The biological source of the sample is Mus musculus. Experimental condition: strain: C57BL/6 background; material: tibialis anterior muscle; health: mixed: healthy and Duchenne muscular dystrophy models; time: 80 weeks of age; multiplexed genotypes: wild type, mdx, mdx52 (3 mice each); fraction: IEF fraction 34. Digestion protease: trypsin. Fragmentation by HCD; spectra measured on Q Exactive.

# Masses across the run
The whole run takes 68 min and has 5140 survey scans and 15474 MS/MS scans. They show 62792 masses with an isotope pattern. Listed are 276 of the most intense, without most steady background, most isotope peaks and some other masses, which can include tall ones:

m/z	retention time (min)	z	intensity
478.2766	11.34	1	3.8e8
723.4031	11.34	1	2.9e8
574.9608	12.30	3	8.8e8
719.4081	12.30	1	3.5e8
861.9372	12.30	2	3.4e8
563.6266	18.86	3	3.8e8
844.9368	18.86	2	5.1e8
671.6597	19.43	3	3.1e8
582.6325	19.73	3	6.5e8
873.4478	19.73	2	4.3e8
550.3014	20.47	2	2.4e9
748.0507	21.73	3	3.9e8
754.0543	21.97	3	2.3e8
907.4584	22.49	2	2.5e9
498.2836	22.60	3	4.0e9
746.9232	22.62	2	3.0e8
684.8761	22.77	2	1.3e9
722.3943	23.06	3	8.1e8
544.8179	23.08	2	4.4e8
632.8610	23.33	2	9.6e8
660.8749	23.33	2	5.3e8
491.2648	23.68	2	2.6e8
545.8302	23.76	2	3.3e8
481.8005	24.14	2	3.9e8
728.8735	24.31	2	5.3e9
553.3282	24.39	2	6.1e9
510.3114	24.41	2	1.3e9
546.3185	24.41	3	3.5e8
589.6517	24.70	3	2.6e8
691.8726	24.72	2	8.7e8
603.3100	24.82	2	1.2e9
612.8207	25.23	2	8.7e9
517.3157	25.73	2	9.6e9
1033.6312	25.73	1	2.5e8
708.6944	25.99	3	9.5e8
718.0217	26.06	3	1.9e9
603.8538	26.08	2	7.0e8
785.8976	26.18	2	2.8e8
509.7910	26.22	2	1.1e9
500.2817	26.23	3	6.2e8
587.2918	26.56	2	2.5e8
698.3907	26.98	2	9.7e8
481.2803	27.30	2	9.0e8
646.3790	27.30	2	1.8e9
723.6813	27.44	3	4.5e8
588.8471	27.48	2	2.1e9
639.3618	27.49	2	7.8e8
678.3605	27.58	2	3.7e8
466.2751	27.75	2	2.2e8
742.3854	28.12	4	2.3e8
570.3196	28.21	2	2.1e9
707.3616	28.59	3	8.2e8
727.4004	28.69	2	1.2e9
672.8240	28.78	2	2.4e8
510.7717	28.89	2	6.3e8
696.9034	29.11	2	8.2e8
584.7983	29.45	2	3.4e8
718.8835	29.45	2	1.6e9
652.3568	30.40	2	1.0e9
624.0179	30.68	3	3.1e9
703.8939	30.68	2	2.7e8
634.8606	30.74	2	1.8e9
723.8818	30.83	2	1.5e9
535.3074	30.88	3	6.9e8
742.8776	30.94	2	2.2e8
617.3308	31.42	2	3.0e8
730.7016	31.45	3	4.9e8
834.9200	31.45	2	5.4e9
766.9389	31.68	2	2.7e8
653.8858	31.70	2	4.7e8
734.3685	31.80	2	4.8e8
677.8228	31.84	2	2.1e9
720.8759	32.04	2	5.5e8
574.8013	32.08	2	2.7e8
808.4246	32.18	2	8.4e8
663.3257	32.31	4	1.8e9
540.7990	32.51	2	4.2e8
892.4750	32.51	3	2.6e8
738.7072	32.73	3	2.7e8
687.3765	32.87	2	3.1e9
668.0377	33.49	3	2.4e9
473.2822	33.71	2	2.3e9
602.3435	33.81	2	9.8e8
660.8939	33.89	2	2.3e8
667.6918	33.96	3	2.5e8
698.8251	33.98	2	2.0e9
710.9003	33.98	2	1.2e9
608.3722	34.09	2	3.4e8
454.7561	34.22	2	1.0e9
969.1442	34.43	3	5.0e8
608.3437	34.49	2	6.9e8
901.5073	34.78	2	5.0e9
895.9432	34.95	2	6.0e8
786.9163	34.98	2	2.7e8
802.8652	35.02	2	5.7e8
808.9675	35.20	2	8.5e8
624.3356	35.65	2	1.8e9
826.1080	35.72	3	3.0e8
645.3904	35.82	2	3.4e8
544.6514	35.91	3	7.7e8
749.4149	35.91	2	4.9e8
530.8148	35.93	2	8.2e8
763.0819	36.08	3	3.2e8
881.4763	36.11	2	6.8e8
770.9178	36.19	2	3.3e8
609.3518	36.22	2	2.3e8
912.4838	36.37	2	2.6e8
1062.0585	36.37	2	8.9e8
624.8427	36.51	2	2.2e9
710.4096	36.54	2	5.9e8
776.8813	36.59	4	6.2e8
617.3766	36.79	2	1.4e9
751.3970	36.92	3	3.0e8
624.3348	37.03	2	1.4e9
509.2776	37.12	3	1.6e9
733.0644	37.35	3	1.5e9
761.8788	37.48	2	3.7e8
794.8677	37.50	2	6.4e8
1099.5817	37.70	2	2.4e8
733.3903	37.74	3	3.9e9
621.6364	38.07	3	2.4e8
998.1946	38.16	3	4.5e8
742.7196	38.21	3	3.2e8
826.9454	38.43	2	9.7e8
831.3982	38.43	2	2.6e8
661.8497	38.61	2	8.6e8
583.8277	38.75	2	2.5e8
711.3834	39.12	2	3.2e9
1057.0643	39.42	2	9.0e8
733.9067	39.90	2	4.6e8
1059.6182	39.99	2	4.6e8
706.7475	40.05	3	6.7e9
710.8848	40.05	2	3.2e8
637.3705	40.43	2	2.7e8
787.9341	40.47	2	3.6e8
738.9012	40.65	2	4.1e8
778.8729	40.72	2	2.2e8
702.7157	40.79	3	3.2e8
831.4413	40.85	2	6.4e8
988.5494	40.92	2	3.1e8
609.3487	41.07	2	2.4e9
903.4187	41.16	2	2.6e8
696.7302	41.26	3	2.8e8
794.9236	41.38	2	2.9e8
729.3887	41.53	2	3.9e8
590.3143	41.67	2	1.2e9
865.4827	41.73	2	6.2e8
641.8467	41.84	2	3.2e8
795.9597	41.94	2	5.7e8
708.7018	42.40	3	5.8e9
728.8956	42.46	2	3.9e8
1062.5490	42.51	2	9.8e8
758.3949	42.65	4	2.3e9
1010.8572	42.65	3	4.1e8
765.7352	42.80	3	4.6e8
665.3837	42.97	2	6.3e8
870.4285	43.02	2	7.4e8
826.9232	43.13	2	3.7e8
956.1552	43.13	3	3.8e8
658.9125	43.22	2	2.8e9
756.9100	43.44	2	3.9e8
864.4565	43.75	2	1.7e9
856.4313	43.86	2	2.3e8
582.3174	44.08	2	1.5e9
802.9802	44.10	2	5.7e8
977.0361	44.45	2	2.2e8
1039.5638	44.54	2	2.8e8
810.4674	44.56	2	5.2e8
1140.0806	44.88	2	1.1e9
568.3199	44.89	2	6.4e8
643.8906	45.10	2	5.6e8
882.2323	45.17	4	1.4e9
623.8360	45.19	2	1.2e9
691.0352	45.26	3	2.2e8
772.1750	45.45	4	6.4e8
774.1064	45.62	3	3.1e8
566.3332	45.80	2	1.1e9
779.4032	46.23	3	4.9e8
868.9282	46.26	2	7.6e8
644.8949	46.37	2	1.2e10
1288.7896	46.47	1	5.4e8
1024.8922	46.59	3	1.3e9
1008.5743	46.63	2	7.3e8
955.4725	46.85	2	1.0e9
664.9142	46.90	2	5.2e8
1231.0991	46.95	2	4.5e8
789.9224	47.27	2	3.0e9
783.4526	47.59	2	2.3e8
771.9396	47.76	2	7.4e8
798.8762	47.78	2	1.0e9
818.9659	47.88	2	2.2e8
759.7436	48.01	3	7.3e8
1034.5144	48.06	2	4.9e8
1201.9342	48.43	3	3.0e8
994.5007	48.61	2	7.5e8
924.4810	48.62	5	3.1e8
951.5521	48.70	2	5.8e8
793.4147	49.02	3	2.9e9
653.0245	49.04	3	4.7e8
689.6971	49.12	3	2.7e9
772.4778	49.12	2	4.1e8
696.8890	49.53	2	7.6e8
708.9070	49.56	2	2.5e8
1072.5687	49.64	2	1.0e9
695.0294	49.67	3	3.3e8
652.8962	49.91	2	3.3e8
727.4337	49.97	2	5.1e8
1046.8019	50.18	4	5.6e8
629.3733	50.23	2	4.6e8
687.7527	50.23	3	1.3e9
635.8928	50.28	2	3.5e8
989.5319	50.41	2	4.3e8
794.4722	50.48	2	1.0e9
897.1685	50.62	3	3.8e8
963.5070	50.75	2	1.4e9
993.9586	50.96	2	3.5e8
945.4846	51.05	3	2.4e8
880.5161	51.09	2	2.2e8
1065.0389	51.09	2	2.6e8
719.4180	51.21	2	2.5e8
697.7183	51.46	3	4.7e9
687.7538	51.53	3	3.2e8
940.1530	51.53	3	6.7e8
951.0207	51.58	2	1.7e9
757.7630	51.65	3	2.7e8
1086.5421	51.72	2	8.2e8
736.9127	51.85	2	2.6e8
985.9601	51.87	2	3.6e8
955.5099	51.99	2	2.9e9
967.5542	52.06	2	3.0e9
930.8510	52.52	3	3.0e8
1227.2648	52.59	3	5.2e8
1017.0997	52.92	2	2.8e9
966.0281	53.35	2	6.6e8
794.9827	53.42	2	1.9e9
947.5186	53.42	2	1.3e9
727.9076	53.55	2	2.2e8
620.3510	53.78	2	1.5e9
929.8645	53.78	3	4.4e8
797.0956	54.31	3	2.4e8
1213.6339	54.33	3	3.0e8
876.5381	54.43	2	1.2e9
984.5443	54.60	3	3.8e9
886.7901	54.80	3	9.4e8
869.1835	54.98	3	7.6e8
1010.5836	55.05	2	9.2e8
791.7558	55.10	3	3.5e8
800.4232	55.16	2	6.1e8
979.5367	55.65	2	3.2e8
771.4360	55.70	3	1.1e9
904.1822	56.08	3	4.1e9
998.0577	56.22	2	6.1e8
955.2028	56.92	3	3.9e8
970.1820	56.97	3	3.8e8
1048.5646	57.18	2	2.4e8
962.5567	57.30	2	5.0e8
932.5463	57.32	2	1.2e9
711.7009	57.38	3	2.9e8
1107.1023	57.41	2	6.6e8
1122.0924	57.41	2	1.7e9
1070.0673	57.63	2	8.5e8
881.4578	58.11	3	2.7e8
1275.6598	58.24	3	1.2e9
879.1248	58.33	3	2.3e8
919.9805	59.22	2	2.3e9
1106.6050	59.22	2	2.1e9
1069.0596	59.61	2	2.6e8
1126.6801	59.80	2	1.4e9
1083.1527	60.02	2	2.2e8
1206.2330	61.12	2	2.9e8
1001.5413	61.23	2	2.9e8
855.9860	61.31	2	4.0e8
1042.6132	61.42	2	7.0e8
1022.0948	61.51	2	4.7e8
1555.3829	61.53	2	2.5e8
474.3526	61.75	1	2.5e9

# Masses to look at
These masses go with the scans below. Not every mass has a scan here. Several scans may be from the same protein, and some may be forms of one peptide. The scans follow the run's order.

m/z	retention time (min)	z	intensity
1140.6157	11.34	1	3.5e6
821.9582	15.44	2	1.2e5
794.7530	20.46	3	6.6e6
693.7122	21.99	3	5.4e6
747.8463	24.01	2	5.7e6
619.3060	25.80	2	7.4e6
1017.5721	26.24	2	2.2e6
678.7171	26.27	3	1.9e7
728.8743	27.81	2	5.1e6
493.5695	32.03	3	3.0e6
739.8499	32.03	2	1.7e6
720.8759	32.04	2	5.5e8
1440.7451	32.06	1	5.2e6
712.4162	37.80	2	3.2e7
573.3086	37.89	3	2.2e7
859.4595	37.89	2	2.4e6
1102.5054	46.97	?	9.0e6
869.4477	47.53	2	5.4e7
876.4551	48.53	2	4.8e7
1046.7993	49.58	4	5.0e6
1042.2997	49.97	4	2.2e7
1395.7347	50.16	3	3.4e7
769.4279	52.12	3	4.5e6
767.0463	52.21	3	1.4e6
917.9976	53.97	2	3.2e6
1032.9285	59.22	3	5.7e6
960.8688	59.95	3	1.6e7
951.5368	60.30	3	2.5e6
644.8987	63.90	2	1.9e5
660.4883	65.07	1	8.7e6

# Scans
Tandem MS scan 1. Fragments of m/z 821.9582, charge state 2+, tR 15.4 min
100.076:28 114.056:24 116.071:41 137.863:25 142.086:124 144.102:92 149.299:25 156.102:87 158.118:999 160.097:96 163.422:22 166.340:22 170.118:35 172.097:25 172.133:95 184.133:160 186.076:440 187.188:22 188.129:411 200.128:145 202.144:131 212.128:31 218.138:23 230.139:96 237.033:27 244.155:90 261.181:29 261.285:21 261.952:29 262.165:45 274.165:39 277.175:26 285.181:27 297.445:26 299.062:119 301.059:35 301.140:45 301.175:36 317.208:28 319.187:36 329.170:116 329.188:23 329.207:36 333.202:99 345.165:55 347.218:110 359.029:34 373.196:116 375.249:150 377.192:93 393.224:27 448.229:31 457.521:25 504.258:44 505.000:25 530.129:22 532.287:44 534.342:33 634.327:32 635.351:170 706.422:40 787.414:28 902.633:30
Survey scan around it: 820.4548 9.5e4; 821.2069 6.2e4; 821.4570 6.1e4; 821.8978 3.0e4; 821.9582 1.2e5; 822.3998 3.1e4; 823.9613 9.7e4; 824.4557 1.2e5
Leading candidate: no reliable match

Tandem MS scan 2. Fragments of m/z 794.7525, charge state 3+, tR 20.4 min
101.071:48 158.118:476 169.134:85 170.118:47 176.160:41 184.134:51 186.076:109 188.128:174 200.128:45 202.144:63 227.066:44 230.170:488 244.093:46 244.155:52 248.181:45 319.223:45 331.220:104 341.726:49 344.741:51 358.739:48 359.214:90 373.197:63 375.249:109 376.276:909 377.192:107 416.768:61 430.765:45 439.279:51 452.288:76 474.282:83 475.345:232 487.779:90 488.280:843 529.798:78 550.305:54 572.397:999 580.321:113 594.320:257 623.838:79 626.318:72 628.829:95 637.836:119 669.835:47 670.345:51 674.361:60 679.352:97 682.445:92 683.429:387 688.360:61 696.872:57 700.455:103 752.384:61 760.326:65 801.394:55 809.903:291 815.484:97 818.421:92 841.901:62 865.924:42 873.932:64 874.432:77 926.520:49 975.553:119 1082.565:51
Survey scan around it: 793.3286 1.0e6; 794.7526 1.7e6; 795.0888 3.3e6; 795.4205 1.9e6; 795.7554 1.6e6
Leading candidate: [TMT6plex]-EK[TMT6plex]GSDM[Oxidation]ESTQDQPVK[TMT6plex], high, 99%
Protein: Glycylpeptide N-tetradecanoyltransferase 1 (Nmt1, O70310)
Explained peaks:
y1 376.28
y2 475.35
y3 572.40
y4 700.46
y5 815.48
b1 359.21
b2^2 358.74
b4^2 430.77
b5 975.55
b5^2 488.28
b7^2 626.32
b8^2 669.84
b11^2 841.90
y4-H2O 682.45
y4-NH3 683.43
y6-NH3 926.52
a1 331.22
int. QD 244.09
imm(Q) 101.07
cleaved tag 230.17

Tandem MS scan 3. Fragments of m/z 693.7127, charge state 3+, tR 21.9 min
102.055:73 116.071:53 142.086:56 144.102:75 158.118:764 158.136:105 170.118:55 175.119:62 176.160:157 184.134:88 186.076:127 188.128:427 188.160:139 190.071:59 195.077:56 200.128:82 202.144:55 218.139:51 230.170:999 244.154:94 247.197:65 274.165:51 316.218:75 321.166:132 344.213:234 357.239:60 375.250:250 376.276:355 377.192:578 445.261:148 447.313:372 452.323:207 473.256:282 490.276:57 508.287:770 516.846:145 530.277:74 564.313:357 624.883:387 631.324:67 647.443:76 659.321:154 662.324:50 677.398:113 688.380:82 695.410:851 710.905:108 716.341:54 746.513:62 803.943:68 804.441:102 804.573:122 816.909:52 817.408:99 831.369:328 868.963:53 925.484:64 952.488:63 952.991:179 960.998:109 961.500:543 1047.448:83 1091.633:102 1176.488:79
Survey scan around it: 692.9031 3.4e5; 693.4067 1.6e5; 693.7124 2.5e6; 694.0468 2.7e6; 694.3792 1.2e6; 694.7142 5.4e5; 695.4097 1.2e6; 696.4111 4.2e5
Leading candidate: [TMT6plex]-NEGEGDSEEVK[TMT6plex]AK[TMT6plex], high, 99%
Protein: CAAX prenyl protease 1 homolog (Zmpste24, Q80W54)
Explained peaks:
y1 376.28
y2 447.31
y3 804.57
y4^2 452.32
y5^2 516.85
y7^2 624.88
y9^2 710.91
y11^2 803.94
b1 344.21
b2 473.26
b3 530.28
b4 659.32
b5 716.34
b6 831.37
b8 1047.45
b9 1176.49
b11^2 816.91
a1 316.22
a2 445.26
a4 631.32
imm(E) 102.06
cleaved tag 230.17
y11^2+i 804.44
b11^2+i 817.41

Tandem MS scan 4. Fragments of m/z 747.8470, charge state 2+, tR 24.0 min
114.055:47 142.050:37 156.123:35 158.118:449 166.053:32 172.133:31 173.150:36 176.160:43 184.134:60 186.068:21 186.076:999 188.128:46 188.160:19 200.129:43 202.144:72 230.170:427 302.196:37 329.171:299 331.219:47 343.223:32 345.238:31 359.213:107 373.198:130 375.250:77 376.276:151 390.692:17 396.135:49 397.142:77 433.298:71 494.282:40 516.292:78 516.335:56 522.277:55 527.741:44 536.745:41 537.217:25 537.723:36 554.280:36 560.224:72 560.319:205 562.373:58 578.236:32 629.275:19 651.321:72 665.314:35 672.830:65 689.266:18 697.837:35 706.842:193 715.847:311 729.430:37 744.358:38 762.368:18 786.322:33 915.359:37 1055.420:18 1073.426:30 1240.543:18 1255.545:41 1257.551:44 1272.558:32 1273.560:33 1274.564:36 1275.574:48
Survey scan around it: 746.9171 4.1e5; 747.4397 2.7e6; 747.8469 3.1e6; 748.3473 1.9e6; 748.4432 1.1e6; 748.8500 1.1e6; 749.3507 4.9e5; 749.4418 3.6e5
Leading candidate: [TMT6plex]-EYEPEM[Oxidation]GK[TMT6plex] and a calcium ion in place of two protons (+37.947 Da), position not fixed by the fragments, low, 40%
Protein: Sarcoplasmic/endoplasmic reticulum calcium ATPase 1 (Atp2a1, Q8R429) (or a close relative), if the peptide is right
Explained peaks:
y1 376.28
y2 433.30
b1 359.21
b2 522.28
b3 689.27
b4 786.32
b5 915.36
y3-CH4SO 516.34
y7-NH3^2 560.22
b7-CH4SO 1055.42
a1 331.22
a2 494.28
precursor-CH4SO^2 715.85
cleaved tag 230.17

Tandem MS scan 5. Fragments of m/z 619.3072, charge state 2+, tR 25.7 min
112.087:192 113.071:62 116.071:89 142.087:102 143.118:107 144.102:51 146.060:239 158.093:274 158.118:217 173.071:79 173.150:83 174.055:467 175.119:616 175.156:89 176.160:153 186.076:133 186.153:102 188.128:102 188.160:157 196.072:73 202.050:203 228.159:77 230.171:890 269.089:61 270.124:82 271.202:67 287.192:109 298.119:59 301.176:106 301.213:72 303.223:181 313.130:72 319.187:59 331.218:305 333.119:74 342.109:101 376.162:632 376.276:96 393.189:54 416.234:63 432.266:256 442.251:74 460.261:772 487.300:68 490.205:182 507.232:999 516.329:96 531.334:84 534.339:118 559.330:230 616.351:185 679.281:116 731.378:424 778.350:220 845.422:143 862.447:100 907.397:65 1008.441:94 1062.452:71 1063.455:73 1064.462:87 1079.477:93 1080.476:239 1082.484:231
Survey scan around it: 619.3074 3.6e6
Leading candidate: [TMT6plex]-TEVGDNW[Dioxidation]R, fairly high, 90%
Protein: Protein Hook homolog 3 (Hook3, Q8BUK6)
Explained peaks:
y1 175.12
y2 393.19
y3 507.23
y5 679.28
y6 778.35
y7 907.40
b1 331.22
b2 460.26
b3 559.33
b4 616.35
b5 731.38
b6 845.42
y1-NH3 158.09
y2-NH3 376.16
y3-NH3 490.21
b2-H2O 442.25
a1 303.22
a2 432.27
a3 531.33
int. NW[Dioxidation] 333.12
imm(R-NH3) 112.09
cleaved tag 230.17

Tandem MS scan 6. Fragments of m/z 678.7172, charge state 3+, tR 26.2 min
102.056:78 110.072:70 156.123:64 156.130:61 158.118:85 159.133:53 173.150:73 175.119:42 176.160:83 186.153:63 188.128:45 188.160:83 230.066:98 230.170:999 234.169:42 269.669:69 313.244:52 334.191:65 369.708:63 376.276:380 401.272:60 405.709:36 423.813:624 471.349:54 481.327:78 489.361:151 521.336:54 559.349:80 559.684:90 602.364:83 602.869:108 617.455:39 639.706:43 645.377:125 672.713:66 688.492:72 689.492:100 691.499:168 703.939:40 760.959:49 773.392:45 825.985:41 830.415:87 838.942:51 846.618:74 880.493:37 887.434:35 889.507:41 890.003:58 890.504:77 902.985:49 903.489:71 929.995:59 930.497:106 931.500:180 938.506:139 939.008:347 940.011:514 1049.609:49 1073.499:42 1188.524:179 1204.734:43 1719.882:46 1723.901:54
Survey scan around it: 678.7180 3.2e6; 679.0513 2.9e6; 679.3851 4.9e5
Leading candidate: [TMT6plex]-EENK[Succinyl]GGEDK[TMT6plex]LK[TMT6plex], fairly high, 85%
Protein: 14-3-3 protein epsilon (Ywhae, P62259)
Explained peaks:
y1 376.28
y2 489.36
y3 846.62
y3^2 423.81
y4^2 481.33
y7 1204.73
y7^2 602.87
b4 830.42
b5 887.43
b7 1073.50
b8 1188.52
b9^2 773.39
y2-H2O 471.35
precursor-H2O^3 672.71
imm(E) 102.06
cleaved tag 230.17

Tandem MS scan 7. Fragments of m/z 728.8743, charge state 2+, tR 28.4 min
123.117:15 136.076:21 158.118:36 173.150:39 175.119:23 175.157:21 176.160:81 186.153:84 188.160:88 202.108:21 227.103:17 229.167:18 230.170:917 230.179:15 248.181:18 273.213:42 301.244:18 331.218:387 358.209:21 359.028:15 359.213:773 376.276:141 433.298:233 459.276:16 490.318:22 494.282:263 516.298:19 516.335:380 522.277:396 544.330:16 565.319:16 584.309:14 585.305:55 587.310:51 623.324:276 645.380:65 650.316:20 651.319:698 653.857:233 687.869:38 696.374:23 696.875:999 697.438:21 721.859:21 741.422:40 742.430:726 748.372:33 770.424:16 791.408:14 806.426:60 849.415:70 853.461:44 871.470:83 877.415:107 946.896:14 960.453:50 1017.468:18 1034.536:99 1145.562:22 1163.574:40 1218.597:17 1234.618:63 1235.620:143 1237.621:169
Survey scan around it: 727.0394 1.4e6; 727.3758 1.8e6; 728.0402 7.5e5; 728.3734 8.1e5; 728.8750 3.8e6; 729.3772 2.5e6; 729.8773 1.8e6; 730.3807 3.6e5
Leading candidate: [TMT6plex]-EYEPEM[Oxidation]GK[TMT6plex], high, 99%
Protein: Sarcoplasmic/endoplasmic reticulum calcium ATPase 1 (Atp2a1, Q8R429) (or a close relative)
Explained peaks:
y1 376.28
y2 433.30
y5 806.43
b1 359.21
b2 522.28
b3 651.32
b4 748.37
b5 877.42
y3-CH4SO 516.34
y4-CH4SO 645.38
y5-CH4SO 742.43
y6-CH4SO 871.47
y7-CH4SO 1034.54
b6-CH4SO 960.45
b7-CH4SO 1017.47
a1 331.22
a2 494.28
a3 623.32
a5 849.42
precursor-CH4SO^2 696.88
imm(Y) 136.08
cleaved tag 230.17

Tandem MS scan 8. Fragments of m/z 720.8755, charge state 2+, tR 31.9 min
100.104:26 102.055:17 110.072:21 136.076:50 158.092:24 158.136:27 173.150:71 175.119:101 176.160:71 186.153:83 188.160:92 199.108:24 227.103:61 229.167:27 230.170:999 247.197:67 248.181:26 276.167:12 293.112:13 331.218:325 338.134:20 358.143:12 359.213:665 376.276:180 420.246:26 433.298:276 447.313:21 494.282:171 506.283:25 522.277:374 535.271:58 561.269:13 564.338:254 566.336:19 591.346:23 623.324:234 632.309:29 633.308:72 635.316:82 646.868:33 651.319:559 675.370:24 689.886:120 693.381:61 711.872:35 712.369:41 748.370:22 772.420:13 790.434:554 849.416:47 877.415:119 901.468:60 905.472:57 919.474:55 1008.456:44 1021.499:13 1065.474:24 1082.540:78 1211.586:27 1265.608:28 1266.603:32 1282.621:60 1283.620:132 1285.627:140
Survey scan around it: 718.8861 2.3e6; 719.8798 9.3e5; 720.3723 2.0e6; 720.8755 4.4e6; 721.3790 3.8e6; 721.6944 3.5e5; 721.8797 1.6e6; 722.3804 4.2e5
Compared with scan 7, this peptide measures about 16.00 Da lighter. Shared peaks include scan 7's b1, b2, b3, b4, b5, y1 and y2. Shifted by that mass: scan 7's y5 to 790.43.
Leading candidate: [TMT6plex]-EYEPEMGK[TMT6plex], high, 99%
Protein: Sarcoplasmic/endoplasmic reticulum calcium ATPase 1 (Atp2a1, Q8R429) (or a close relative)
Explained peaks:
y1 376.28
y2 433.30
y3 564.34
y4 693.38
y5 790.43
y6 919.47
y7 1082.54
b1 359.21
b2 522.28
b3 651.32
b4 748.37
b5 877.42
b6 1008.46
b7 1065.47
y4-H2O 675.37
y5-H2O 772.42
y6-H2O 901.47
b3-H2O 633.31
a1 331.22
a2 494.28
a3 623.32
a5 849.42
precursor-H2O^2 711.87
precursor-NH3^2 712.37
int. EP-CO 199.11
int. EP 227.10
int. YE 293.11
int. PEM 358.14
imm(E) 102.06
imm(Y) 136.08
cleaved tag 230.17

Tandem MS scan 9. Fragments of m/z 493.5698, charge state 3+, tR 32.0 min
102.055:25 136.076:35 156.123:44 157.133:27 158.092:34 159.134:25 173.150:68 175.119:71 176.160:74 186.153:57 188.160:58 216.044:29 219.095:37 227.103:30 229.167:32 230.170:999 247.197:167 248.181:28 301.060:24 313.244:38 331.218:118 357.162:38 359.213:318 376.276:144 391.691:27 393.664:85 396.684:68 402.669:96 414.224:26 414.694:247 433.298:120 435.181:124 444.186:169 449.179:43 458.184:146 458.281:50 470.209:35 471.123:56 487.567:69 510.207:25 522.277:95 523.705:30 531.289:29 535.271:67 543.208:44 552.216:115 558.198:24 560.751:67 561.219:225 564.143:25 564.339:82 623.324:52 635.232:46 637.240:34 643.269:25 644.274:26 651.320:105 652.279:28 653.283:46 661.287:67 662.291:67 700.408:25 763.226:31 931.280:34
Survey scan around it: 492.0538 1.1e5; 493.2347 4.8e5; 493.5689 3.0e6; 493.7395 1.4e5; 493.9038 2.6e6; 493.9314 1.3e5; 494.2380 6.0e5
Against scan 8, this peptide measures about 37.95 Da heavier. Shared peaks include scan 8's b1, b2, b3, y1, y2 and y3.
Leading candidate: [TMT6plex]-EYEPEMGK[TMT6plex], carrying a calcium ion in place of two protons (+37.947 Da) at an undetermined site, fairly high, 90%
Protein: Sarcoplasmic/endoplasmic reticulum calcium ATPase 1 (Atp2a1, Q8R429) (or a close relative)
Explained peaks:
y1 376.28
y2 433.30
y3 564.34
y5^2 414.69
y7^2 560.75
b1 359.21
b2 522.28
b3 651.32
y4-H2O^2 357.16
y6-H2O^2 470.21
a1 331.22
a3 623.32
precursor-H2O^3 487.57
imm(E) 102.06
imm(Y) 136.08
cleaved tag 230.17

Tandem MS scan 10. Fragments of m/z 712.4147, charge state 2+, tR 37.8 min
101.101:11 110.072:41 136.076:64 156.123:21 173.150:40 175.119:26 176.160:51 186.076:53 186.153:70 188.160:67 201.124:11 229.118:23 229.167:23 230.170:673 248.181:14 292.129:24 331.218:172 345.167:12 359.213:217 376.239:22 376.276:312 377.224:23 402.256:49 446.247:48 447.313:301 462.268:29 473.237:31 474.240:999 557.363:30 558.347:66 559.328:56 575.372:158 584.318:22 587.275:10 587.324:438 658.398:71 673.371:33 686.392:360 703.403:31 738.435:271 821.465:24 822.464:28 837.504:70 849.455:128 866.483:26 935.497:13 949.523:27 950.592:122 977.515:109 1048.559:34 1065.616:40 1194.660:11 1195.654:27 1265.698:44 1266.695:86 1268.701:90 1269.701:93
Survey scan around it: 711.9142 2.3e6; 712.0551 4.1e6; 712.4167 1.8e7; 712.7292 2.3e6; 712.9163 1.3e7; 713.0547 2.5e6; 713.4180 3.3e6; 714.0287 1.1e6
Leading candidate: [TMT6plex]-EDLVYQAK[TMT6plex], high, 99%
Protein: 14-3-3 protein epsilon (Ywhae, P62259)
Explained peaks:
y1 376.28
y2 447.31
y3 575.37
y4 738.44
y5 837.50
y6 950.59
y7 1065.62
b1 359.21
b2 474.24
b3 587.32
b4 686.39
b5 849.46
b6 977.52
b7 1048.56
y3-H2O 557.36
y3-NH3 558.35
a1 331.22
a2 446.25
a3 559.33
a4 658.40
a5 821.47
a6 949.52
precursor-H2O^2 703.40
int. DL-CO 201.12
int. DL 229.12
int. YQ 292.13
imm(Y) 136.08
cleaved tag 230.17

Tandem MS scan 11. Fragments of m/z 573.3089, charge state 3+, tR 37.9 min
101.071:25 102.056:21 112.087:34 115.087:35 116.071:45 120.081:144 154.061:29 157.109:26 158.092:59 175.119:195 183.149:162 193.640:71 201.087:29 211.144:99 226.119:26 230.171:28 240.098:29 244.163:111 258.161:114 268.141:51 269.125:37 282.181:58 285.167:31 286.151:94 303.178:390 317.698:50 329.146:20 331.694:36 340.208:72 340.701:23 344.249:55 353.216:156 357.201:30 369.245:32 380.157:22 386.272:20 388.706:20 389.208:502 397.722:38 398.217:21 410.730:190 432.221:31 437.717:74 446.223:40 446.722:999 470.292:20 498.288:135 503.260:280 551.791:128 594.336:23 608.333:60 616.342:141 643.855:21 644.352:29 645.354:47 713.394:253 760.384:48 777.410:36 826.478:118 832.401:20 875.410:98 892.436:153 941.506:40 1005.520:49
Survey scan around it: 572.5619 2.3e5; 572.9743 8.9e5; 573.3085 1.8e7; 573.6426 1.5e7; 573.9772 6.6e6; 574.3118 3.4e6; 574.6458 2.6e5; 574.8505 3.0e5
Leading candidate: [TMT6plex]-REFDDLPLAEQR, high, 99%
Protein: Sarcoplasmic/endoplasmic reticulum calcium ATPase 1 (Atp2a1, Q8R429)
Explained peaks:
y1 175.12
y2 303.18
y3 432.22
y4 503.26
y5 616.34
y6 713.39
y6^2 357.20
y7 826.48
y8 941.51
b1 386.27
b1^2 193.64
b2^2 258.16
b3^2 331.69
b4 777.41
b4^2 389.21
b5 892.44
b5^2 446.72
b6 1005.52
b7^2 551.79
b8^2 608.33
b9^2 643.86
y1-H2O 157.11
y1-NH3 158.09
y2-H2O 285.17
y2-NH3 286.15
b2-NH3 498.29
b3-NH3 645.35
b4-NH3 760.38
b5-NH3 875.41
b5-H2O^2 437.72
int. LP-CO 183.15
int. AE 201.09
int. LP 211.14
int. PLA 282.18
int. AEQ 329.15
imm(Q) 101.07
imm(E) 102.06
imm(R-NH3) 112.09
imm(F) 120.08
cleaved tag 230.17
b9^2+i 644.35

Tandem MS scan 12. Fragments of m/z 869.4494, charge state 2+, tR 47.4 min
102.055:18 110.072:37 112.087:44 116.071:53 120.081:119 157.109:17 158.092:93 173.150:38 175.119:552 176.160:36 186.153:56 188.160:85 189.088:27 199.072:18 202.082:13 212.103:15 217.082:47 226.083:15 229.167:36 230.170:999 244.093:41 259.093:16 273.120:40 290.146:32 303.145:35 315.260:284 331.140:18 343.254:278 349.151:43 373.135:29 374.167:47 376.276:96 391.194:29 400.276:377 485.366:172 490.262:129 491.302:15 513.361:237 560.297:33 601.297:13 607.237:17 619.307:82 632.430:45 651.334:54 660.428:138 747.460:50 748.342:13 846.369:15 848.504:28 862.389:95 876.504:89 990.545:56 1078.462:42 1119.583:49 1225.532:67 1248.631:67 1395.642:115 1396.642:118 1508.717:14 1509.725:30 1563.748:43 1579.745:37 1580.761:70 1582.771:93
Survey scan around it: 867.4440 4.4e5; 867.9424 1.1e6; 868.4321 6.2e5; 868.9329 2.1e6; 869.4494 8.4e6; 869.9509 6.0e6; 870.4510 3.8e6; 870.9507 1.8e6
Leading candidate: [TMT6plex]-IGIFSENEEVTDR, high, 99%
Protein: Sarcoplasmic/endoplasmic reticulum calcium ATPase 1 (Atp2a1, Q8R429)
Explained peaks:
y1 175.12
y2 290.15
y3 391.19
y4 490.26
y5 619.31
y6 748.34
y7 862.39
y9 1078.46
y10 1225.53
y12 1395.64
b1 343.25
b2 400.28
b3 513.36
b4 660.43
b5 747.46
b6 876.50
b7 990.55
b8 1119.58
b9 1248.63
y1-H2O 157.11
y1-NH3 158.09
y2-NH3 273.12
y3-NH3 374.17
y5-H2O 601.30
a1 315.26
a3 485.37
a4 632.43
a6 848.50
int. SE-CO 189.09
int. SE-H2O 199.07
int. SE 217.08
int. EN-H2O 226.08
int. EN 244.09
int. EE 259.09
int. ENE 373.14
imm(E) 102.06
imm(R-NH3) 112.09
imm(F) 120.08
cleaved tag 230.17
y12+i 1396.64

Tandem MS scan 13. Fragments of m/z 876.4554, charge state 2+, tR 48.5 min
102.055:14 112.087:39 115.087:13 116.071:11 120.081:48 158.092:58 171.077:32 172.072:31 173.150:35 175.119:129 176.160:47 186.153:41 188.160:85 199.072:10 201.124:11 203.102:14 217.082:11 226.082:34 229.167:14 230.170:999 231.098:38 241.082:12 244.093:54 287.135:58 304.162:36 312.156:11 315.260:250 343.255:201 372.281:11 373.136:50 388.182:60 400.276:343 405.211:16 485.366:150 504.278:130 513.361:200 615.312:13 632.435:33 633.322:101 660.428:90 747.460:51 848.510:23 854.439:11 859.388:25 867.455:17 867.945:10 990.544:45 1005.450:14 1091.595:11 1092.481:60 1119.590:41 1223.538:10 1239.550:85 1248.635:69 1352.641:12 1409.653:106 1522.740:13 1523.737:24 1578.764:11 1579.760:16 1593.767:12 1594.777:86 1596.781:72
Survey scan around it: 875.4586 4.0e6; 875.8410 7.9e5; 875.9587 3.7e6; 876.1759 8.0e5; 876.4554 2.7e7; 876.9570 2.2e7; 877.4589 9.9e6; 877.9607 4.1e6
Leading candidate: unidentified

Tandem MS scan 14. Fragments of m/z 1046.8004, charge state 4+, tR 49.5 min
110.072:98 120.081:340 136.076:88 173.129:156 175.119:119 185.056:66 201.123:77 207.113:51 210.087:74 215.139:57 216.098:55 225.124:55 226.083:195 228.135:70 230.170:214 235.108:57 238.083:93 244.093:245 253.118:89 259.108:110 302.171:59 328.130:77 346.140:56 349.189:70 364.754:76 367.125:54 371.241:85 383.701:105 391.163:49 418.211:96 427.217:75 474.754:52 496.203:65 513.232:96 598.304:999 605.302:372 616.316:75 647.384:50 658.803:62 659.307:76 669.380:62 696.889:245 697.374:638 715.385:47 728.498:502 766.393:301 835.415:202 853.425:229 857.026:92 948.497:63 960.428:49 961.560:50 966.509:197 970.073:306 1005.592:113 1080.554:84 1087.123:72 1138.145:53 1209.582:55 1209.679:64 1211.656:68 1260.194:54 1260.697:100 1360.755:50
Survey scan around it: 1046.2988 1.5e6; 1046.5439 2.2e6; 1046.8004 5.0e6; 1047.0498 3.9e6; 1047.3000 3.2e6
Leading candidate: [TMT6plex]-VDGDVC[Carbamidomethyl]SLNEFSITGSTYAPEGEVLK[TMT6plex]NDK[TMT6plex]PVR, fairly high, 90%
Protein: Sarcoplasmic/endoplasmic reticulum calcium ATPase 1 (Atp2a1, Q8R429)
Explained peaks:
y1 175.12
y3 371.24
y4 728.50
y4^2 364.75
y11^2 857.03
y13^2 970.07
y14^2 1005.59
y15^2 1087.12
y18^2 1209.68
y19^2 1260.19
b4 616.32
b5 715.39
y13-NH3^2 961.56
b4-H2O 598.30
b5-H2O 697.37
int. SL-CO 173.13
int. SL 201.12
int. FS-CO 207.11
int. IT 215.14
int. NE-CO 216.10
int. NE-H2O 226.08
int. LN 228.14
int. FS 235.11
int. NE 244.09
int. SIT 302.17
int. NEF 391.16
imm(F) 120.08
imm(Y) 136.08
cleaved tag 230.17
y19^2+i 1260.70

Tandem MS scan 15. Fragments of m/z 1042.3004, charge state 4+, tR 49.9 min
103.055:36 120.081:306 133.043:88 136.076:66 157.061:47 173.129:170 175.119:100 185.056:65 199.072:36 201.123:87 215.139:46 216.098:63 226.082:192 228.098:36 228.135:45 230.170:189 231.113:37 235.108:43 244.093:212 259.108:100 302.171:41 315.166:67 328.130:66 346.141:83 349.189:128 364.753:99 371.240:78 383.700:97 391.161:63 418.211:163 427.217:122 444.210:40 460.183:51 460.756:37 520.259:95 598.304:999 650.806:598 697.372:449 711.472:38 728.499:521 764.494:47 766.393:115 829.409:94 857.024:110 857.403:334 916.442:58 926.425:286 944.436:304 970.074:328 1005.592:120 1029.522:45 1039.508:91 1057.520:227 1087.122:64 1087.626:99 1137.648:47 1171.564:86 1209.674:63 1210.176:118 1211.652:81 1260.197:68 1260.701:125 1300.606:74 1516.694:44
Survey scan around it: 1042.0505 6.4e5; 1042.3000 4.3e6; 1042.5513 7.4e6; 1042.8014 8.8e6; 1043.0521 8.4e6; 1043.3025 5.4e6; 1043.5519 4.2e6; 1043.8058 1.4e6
Leading candidate: [TMT6plex]-VD[Dehydrated]GDVC[Carbamidomethyl]SLNEFSITGSTYAPEGEVLK[TMT6plex]NDK[TMT6plex]PVR, low, 45% or [TMT6plex]-VDGD[Dehydrated]VC[Carbamidomethyl]SLNEFSITGSTYAPEGEVLK[TMT6plex]NDK[TMT6plex]PVR, low, 45%
These differ only in where the modification sits.
Protein: Sarcoplasmic/endoplasmic reticulum calcium ATPase 1 (Atp2a1, Q8R429)
Explained peaks for the leading candidate:
y1 175.12
y3 371.24
y4 728.50
y4^2 364.75
y11^2 857.02
y13^2 970.07
y14^2 1005.59
y15^2 1087.12
y16^2 1137.65
y18^2 1209.67
y19^2 1260.20
b4 598.30
b5 697.37
b6 857.40
b7 944.44
b8 1057.52
b9 1171.56
b10 1300.61
y4-NH3 711.47
b7-H2O 926.43
b8-H2O 1039.51
b12-H2O 1516.69
a6 829.41
a7 916.44
a8 1029.52
int. SL-CO 173.13
int. SL 201.12
int. IT 215.14
int. NE-CO 216.10
int. NE-H2O 226.08
int. LN 228.14
int. FS 235.11
int. NE 244.09
int. SIT 302.17
int. SLN 315.17
int. NEF 391.16
int. SLNE 444.21
imm(F) 120.08
imm(C(cam)) 133.04
imm(Y) 136.08
cleaved tag 230.17
y15^2+i 1087.63
y18^2+i 1210.18
y19^2+i 1260.70

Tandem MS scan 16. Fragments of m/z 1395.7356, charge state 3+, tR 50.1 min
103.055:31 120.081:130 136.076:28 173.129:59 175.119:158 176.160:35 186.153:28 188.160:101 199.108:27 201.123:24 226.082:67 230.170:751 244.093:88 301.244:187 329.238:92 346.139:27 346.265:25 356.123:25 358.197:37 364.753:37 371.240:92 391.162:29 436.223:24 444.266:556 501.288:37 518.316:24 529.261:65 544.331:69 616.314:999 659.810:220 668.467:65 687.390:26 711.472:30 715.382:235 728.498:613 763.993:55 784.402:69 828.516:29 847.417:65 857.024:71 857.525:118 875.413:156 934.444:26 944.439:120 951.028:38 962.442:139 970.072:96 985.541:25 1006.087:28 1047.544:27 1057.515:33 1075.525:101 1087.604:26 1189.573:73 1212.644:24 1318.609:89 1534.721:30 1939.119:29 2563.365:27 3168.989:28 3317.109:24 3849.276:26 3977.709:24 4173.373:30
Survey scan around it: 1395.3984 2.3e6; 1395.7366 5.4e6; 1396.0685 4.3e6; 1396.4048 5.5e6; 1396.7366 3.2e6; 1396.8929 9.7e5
Leading candidate: [TMT6plex]-VDGDVC[Carbamidomethyl]SLNEFSITGSTYAPEGEVLK[TMT6plex]NDK[TMT6plex]PVR via the M+1 peak, high, 99%
Protein: Sarcoplasmic/endoplasmic reticulum calcium ATPase 1 (Atp2a1, Q8R429)
Explained peaks:
y1 175.12
y3 371.24
y4 728.50
y4^2 364.75
y9^2 763.99
y10^2 828.52
y11^2 857.02
y13^2 970.07
b1 329.24
b2 444.27
b3 501.29
b4 616.31
b5 715.38
b6 875.41
b7 962.44
b8 1075.53
b9 1189.57
b10 1318.61
y4-NH3 711.47
b7-H2O 944.44
b8-H2O 1057.52
a1 301.24
a5 687.39
a6 847.42
a7 934.44
int. SL-CO 173.13
int. SL 201.12
int. NE-H2O 226.08
int. NE 244.09
int. NEF 391.16
imm(F) 120.08
imm(Y) 136.08
cleaved tag 230.17
y11^2+i 857.53

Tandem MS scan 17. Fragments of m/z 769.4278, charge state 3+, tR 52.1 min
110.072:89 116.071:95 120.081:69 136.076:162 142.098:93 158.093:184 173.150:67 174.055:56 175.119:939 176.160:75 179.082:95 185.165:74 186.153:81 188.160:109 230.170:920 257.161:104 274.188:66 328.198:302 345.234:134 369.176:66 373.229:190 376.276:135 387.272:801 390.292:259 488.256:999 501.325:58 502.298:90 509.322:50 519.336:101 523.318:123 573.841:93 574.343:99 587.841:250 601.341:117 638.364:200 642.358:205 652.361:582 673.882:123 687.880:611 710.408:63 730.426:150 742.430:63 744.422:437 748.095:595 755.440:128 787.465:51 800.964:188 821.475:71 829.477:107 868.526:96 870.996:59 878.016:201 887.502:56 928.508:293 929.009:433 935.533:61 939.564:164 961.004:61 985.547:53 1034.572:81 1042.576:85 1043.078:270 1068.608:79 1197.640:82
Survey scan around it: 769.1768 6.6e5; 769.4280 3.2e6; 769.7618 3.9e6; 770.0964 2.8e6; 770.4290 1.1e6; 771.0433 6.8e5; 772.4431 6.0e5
Leading candidate: [TMT6plex]-E[Methyl]DISK[TMT6plex]EEALLGM[Oxidation]DLVR, fairly high, 90%
Protein: Secernin-3 (Scrn3, Q3TMH2)
Explained peaks:
y1 175.12
y2 274.19
y3 387.27
y4 502.30
b1 373.23
b2 488.26
b3 601.34
b5^2 523.32
b6^2 587.84
b7^2 652.36
b8^2 687.88
b9^2 744.42
b10^2 800.96
b11^2 829.48
y1-NH3 158.09
y2-NH3 257.16
y6-CH4SO 642.36
y7-CH4SO 755.44
y8-CH4SO 868.53
y9-CH4SO 939.56
y9-H2O 985.55
y10-CH4SO 1068.61
a1 345.23
precursor-CH4SO^3 748.10
int. SK[TMT6plex]E 574.34
cleaved tag 230.17

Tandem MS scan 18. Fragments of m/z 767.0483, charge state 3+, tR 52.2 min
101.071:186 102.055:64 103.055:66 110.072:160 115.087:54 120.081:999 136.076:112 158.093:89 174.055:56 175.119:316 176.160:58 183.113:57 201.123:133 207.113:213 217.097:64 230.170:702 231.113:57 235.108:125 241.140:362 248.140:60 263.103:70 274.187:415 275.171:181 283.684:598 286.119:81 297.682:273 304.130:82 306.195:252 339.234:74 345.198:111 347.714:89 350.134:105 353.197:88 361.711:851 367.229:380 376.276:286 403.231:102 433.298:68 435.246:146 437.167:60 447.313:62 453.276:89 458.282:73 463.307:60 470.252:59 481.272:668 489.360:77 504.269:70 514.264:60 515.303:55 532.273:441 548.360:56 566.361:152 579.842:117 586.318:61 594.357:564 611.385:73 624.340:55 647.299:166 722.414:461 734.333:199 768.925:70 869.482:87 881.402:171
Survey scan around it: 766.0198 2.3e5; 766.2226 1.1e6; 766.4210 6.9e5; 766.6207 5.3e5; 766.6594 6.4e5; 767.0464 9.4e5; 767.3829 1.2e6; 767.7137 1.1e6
Leading candidate: [TMT6plex]-HNIQFSSFDIFSDEEVR, high, 99%
Protein: Glutaredoxin-3 (Glrx3, Q9CQM9)
Explained peaks:
y1 175.12
y2 274.19
y3 403.23
y4 532.27
y5 647.30
y6 734.33
y7 881.40
b1 367.23
b2 481.27
b2^2 241.14
b3 594.36
b3^2 297.68
b4 722.41
b4^2 361.71
b5 869.48
b5^2 435.25
y1-NH3 158.09
y4-H2O 514.26
b4-NH3^2 353.20
b6-NH3^2 470.25
a1 339.23
a2 453.28
a3 566.36
int. FS-CO 207.11
int. FS-H2O 217.10
int. FS 235.11
int. FD 263.10
int. SFD 350.13
int. SSFD 437.17
imm(Q) 101.07
imm(E) 102.06
imm(H) 110.07
imm(F) 120.08
cleaved tag 230.17

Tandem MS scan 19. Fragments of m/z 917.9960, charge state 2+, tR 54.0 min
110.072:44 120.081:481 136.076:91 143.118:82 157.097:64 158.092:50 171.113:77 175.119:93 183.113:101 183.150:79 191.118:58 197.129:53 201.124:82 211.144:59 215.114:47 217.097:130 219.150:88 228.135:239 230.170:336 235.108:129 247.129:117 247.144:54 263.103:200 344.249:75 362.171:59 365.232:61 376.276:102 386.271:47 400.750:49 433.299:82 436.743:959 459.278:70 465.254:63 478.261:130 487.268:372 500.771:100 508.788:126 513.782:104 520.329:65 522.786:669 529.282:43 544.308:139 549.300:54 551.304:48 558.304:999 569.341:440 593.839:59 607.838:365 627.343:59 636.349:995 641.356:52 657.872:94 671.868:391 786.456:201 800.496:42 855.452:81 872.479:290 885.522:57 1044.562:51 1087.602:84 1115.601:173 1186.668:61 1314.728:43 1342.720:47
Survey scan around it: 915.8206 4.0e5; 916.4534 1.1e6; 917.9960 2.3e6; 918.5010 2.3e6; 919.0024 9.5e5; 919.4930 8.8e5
Leading candidate: unassigned

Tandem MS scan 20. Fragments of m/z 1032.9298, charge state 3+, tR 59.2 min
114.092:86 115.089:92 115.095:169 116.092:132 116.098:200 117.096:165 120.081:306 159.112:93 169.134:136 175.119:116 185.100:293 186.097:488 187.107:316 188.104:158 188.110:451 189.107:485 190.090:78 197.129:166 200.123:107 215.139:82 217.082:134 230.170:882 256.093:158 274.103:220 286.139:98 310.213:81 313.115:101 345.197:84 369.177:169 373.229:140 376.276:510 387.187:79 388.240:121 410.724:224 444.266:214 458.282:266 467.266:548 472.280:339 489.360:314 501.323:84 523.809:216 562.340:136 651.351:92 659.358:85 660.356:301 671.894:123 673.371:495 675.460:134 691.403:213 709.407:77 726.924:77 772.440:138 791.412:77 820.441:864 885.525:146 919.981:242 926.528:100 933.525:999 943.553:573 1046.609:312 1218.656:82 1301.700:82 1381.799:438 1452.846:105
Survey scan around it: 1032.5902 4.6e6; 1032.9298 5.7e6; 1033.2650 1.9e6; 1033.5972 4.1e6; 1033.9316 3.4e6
Leading candidate: [TMT6plex]-IDSQFLIGDTLLVAPVLEPGK[TMT6plex]QER, fairly high, 90%
Protein: Myogenesis-regulating glycosidase (Myorg, Q69ZQ1)
Explained peaks:
y1 175.12
y6 943.55
y6^2 472.28
y10 1381.80
y10^2 691.40
y11 1452.85
y11^2 726.92
b2 458.28
b4 673.37
b5 820.44
b6 933.53
b7 1046.61
b9 1218.66
y6-NH3 926.53
b10-H2O 1301.70
int. GDT-H2O 256.09
int. GDT 274.10
int. IGD 286.14
int. PVL 310.21
int. IGDT 387.19
imm(F) 120.08
cleaved tag 230.17

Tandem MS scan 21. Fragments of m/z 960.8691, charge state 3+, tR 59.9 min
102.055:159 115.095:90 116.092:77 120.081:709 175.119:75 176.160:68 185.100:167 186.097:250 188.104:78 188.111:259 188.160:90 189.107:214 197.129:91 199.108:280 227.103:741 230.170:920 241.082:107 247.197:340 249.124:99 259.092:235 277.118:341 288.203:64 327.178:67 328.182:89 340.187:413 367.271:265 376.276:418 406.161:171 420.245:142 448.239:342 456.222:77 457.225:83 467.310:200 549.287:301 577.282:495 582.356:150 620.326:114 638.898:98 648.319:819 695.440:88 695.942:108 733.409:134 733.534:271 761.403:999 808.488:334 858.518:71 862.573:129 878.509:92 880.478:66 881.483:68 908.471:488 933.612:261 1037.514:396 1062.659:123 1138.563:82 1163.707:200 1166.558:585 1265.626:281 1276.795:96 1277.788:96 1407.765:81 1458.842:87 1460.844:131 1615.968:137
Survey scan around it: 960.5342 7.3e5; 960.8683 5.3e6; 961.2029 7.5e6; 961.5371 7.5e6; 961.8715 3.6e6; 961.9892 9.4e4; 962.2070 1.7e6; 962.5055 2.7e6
Leading candidate: [TMT6plex]-W[Dioxidation]EALFEEVPELLTEAEK[TMT6plex]K[TMT6plex], fairly high, 90%
Protein: Bifunctional purine biosynthesis protein ATIC (Atic, Q9CWJ9)
Explained peaks:
y1 376.28
y2 733.53
y2^2 367.27
y3 862.57
y4 933.61
y4^2 467.31
y5 1062.66
y6 1163.71
y6^2 582.36
y7 1276.80
y7^2 638.90
y8^2 695.44
y10 1615.97
y10^2 808.49
b1 448.24
b2 577.28
b3 648.32
b4 761.40
b5 908.47
b6 1037.51
b7 1166.56
b8 1265.63
a1 420.25
a2 549.29
a3 620.33
a4 733.41
a5 880.48
a7 1138.56
int. VP 197.13
int. PE-CO 199.11
int. PE 227.10
int. EE-H2O 241.08
int. FE-CO 249.12
int. EE 259.09
int. FE 277.12
int. PEL 340.19
int. FEE 406.16
imm(E) 102.06
imm(F) 120.08
cleaved tag 230.17
y8^2+i 695.94
a5+i 881.48
y7+i 1277.79

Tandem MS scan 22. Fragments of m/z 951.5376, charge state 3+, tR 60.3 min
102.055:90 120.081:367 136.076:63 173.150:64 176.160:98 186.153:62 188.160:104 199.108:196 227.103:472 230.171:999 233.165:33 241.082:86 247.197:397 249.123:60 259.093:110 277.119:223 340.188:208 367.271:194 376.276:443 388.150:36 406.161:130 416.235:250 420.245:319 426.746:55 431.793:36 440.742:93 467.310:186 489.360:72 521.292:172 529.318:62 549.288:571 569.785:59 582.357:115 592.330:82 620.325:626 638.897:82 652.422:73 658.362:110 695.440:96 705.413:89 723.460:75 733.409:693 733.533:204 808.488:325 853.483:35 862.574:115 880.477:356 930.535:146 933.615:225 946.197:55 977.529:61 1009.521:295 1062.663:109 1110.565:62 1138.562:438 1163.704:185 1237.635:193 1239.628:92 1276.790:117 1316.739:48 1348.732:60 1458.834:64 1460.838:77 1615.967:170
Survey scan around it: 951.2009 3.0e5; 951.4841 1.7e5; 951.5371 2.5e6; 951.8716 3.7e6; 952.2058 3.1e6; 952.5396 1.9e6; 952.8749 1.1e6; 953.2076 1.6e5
Against scan 21, the neutral mass is about 27.99 Da lighter. The peaks in common include scan 21's y5, y6, y6^2, y7, y7^2, y8^2, y10 and y10^2. Shifted by that mass: that scan's b1 to 420.25, b2 to 549.29, b3 to 620.33, b4 to 733.41, b5 to 880.48.
Leading candidate: [TMT6plex]-W[Trp->Kynurenin]EALFEEVPELLTEAEK[TMT6plex]K[TMT6plex], fairly high, 90%
Protein: Bifunctional purine biosynthesis protein ATIC (Atic, Q9CWJ9)
Explained peaks:
y1 376.28
y2 733.53
y2^2 367.27
y3 862.57
y3^2 431.79
y4 933.62
y4^2 467.31
y5 1062.66
y6 1163.70
y6^2 582.36
y7 1276.79
y7^2 638.90
y8^2 695.44
y10 1615.97
y10^2 808.49
b1 420.25
b2 549.29
b3 620.33
b4 733.41
b5 880.48
b6 1009.52
b7 1138.56
b8 1237.64
a2 521.29
a3 592.33
a4 705.41
a7 1110.57
int. PE-CO 199.11
int. PE 227.10
int. EE-H2O 241.08
int. FE-CO 249.12
int. EE 259.09
int. FE 277.12
int. PEL 340.19
int. FEE-H2O 388.15
int. FEE 406.16
imm(E) 102.06
imm(F) 120.08
cleaved tag 230.17

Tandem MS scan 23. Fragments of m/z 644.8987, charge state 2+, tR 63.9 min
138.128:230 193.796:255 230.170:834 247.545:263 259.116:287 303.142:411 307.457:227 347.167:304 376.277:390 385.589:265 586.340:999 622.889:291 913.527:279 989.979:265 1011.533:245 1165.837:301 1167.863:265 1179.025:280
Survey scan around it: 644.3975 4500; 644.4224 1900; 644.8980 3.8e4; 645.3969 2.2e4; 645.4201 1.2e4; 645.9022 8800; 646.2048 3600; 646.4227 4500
Leading candidate: none found

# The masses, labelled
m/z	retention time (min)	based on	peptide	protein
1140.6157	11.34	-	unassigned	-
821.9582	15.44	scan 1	unassigned	-
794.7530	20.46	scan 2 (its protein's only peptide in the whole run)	[TMT6plex]-EK[TMT6plex]GSDM[Oxidation]ESTQDQPVK[TMT6plex]	Nmt1 (rests on one peptide)
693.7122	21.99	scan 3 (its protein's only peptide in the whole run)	[TMT6plex]-NEGEGDSEEVK[TMT6plex]AK[TMT6plex]	Zmpste24 (rests on one peptide)
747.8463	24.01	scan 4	[TMT6plex]-EYEPEM[Oxidation]GK[TMT6plex] with a calcium ion in place of two protons (+37.947 Da) (unlocalised) (only a guess)	Atp2a1 (or a close relative), if the peptide is right
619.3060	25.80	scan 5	[TMT6plex]-TEVGDNW[Dioxidation]R	Hook3
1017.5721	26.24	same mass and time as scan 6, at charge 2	[TMT6plex]-EENK[Succinyl]GGEDK[TMT6plex]LK[TMT6plex]	Ywhae
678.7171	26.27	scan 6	[TMT6plex]-EENK[Succinyl]GGEDK[TMT6plex]LK[TMT6plex]	Ywhae
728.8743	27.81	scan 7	[TMT6plex]-EYEPEM[Oxidation]GK[TMT6plex]	Atp2a1 (or a close relative)
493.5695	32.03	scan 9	[TMT6plex]-EYEPEMGK[TMT6plex] + a calcium ion in place of two protons (+37.947 Da) (site open)	Atp2a1 (or a close relative)
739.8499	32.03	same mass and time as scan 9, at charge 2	[TMT6plex]-EYEPEMGK[TMT6plex] and a calcium ion in place of two protons (+37.947 Da), position not fixed by the fragments	Atp2a1 (or a close relative)
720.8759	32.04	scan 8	[TMT6plex]-EYEPEMGK[TMT6plex]	Atp2a1 (or a close relative)
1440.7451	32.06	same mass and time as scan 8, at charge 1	[TMT6plex]-EYEPEMGK[TMT6plex]	Atp2a1 (or a close relative)
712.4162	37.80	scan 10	[TMT6plex]-EDLVYQAK[TMT6plex]	Ywhae
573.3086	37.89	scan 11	[TMT6plex]-REFDDLPLAEQR	Atp2a1
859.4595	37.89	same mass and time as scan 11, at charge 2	[TMT6plex]-REFDDLPLAEQR	Atp2a1
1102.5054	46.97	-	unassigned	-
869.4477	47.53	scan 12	[TMT6plex]-IGIFSENEEVTDR	Atp2a1
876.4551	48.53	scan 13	unassigned	-
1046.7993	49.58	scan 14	[TMT6plex]-VDGDVC[Carbamidomethyl]SLNEFSITGSTYAPEGEVLK[TMT6plex]NDK[TMT6plex]PVR	Atp2a1
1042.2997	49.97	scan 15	[TMT6plex]-VD[Dehydrated]GDVC[Carbamidomethyl]SLNEFSITGSTYAPEGEVLK[TMT6plex]NDK[TMT6plex]PVR (site uncertain)	Atp2a1
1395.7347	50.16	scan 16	[TMT6plex]-VDGDVC[Carbamidomethyl]SLNEFSITGSTYAPEGEVLK[TMT6plex]NDK[TMT6plex]PVR via the M+1 peak	Atp2a1
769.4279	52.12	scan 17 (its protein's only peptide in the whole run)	[TMT6plex]-E[Methyl]DISK[TMT6plex]EEALLGM[Oxidation]DLVR	Scrn3 (rests on one peptide)
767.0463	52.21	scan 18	[TMT6plex]-HNIQFSSFDIFSDEEVR	Glrx3
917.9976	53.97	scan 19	unassigned	-
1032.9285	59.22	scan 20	[TMT6plex]-IDSQFLIGDTLLVAPVLEPGK[TMT6plex]QER	Myorg
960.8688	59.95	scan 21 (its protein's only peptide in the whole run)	[TMT6plex]-W[Dioxidation]EALFEEVPELLTEAEK[TMT6plex]K[TMT6plex]	Atic (rests on one peptide)
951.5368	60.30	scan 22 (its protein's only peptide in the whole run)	[TMT6plex]-W[Trp->Kynurenin]EALFEEVPELLTEAEK[TMT6plex]K[TMT6plex]	Atic (rests on one peptide)
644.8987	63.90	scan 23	unassigned	-
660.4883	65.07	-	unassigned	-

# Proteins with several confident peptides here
- Scans 6 and 10: 2 peptides of 14-3-3 protein epsilon (Ywhae, P62259). These scans cover residues 5-12 and 70-80 of its 255 residues.
- Scans 7, 8, 9, 11, 12, 14, 15 and 16: 4 peptides of Sarcoplasmic/endoplasmic reticulum calcium ATPase 1 (Atp2a1, Q8R429). These scans cover residues 121-128, 372-403, 639-651 and 656-667 of its 994 residues. 1 of the peptides could also come from a close relative. Scan 4 may belong here too.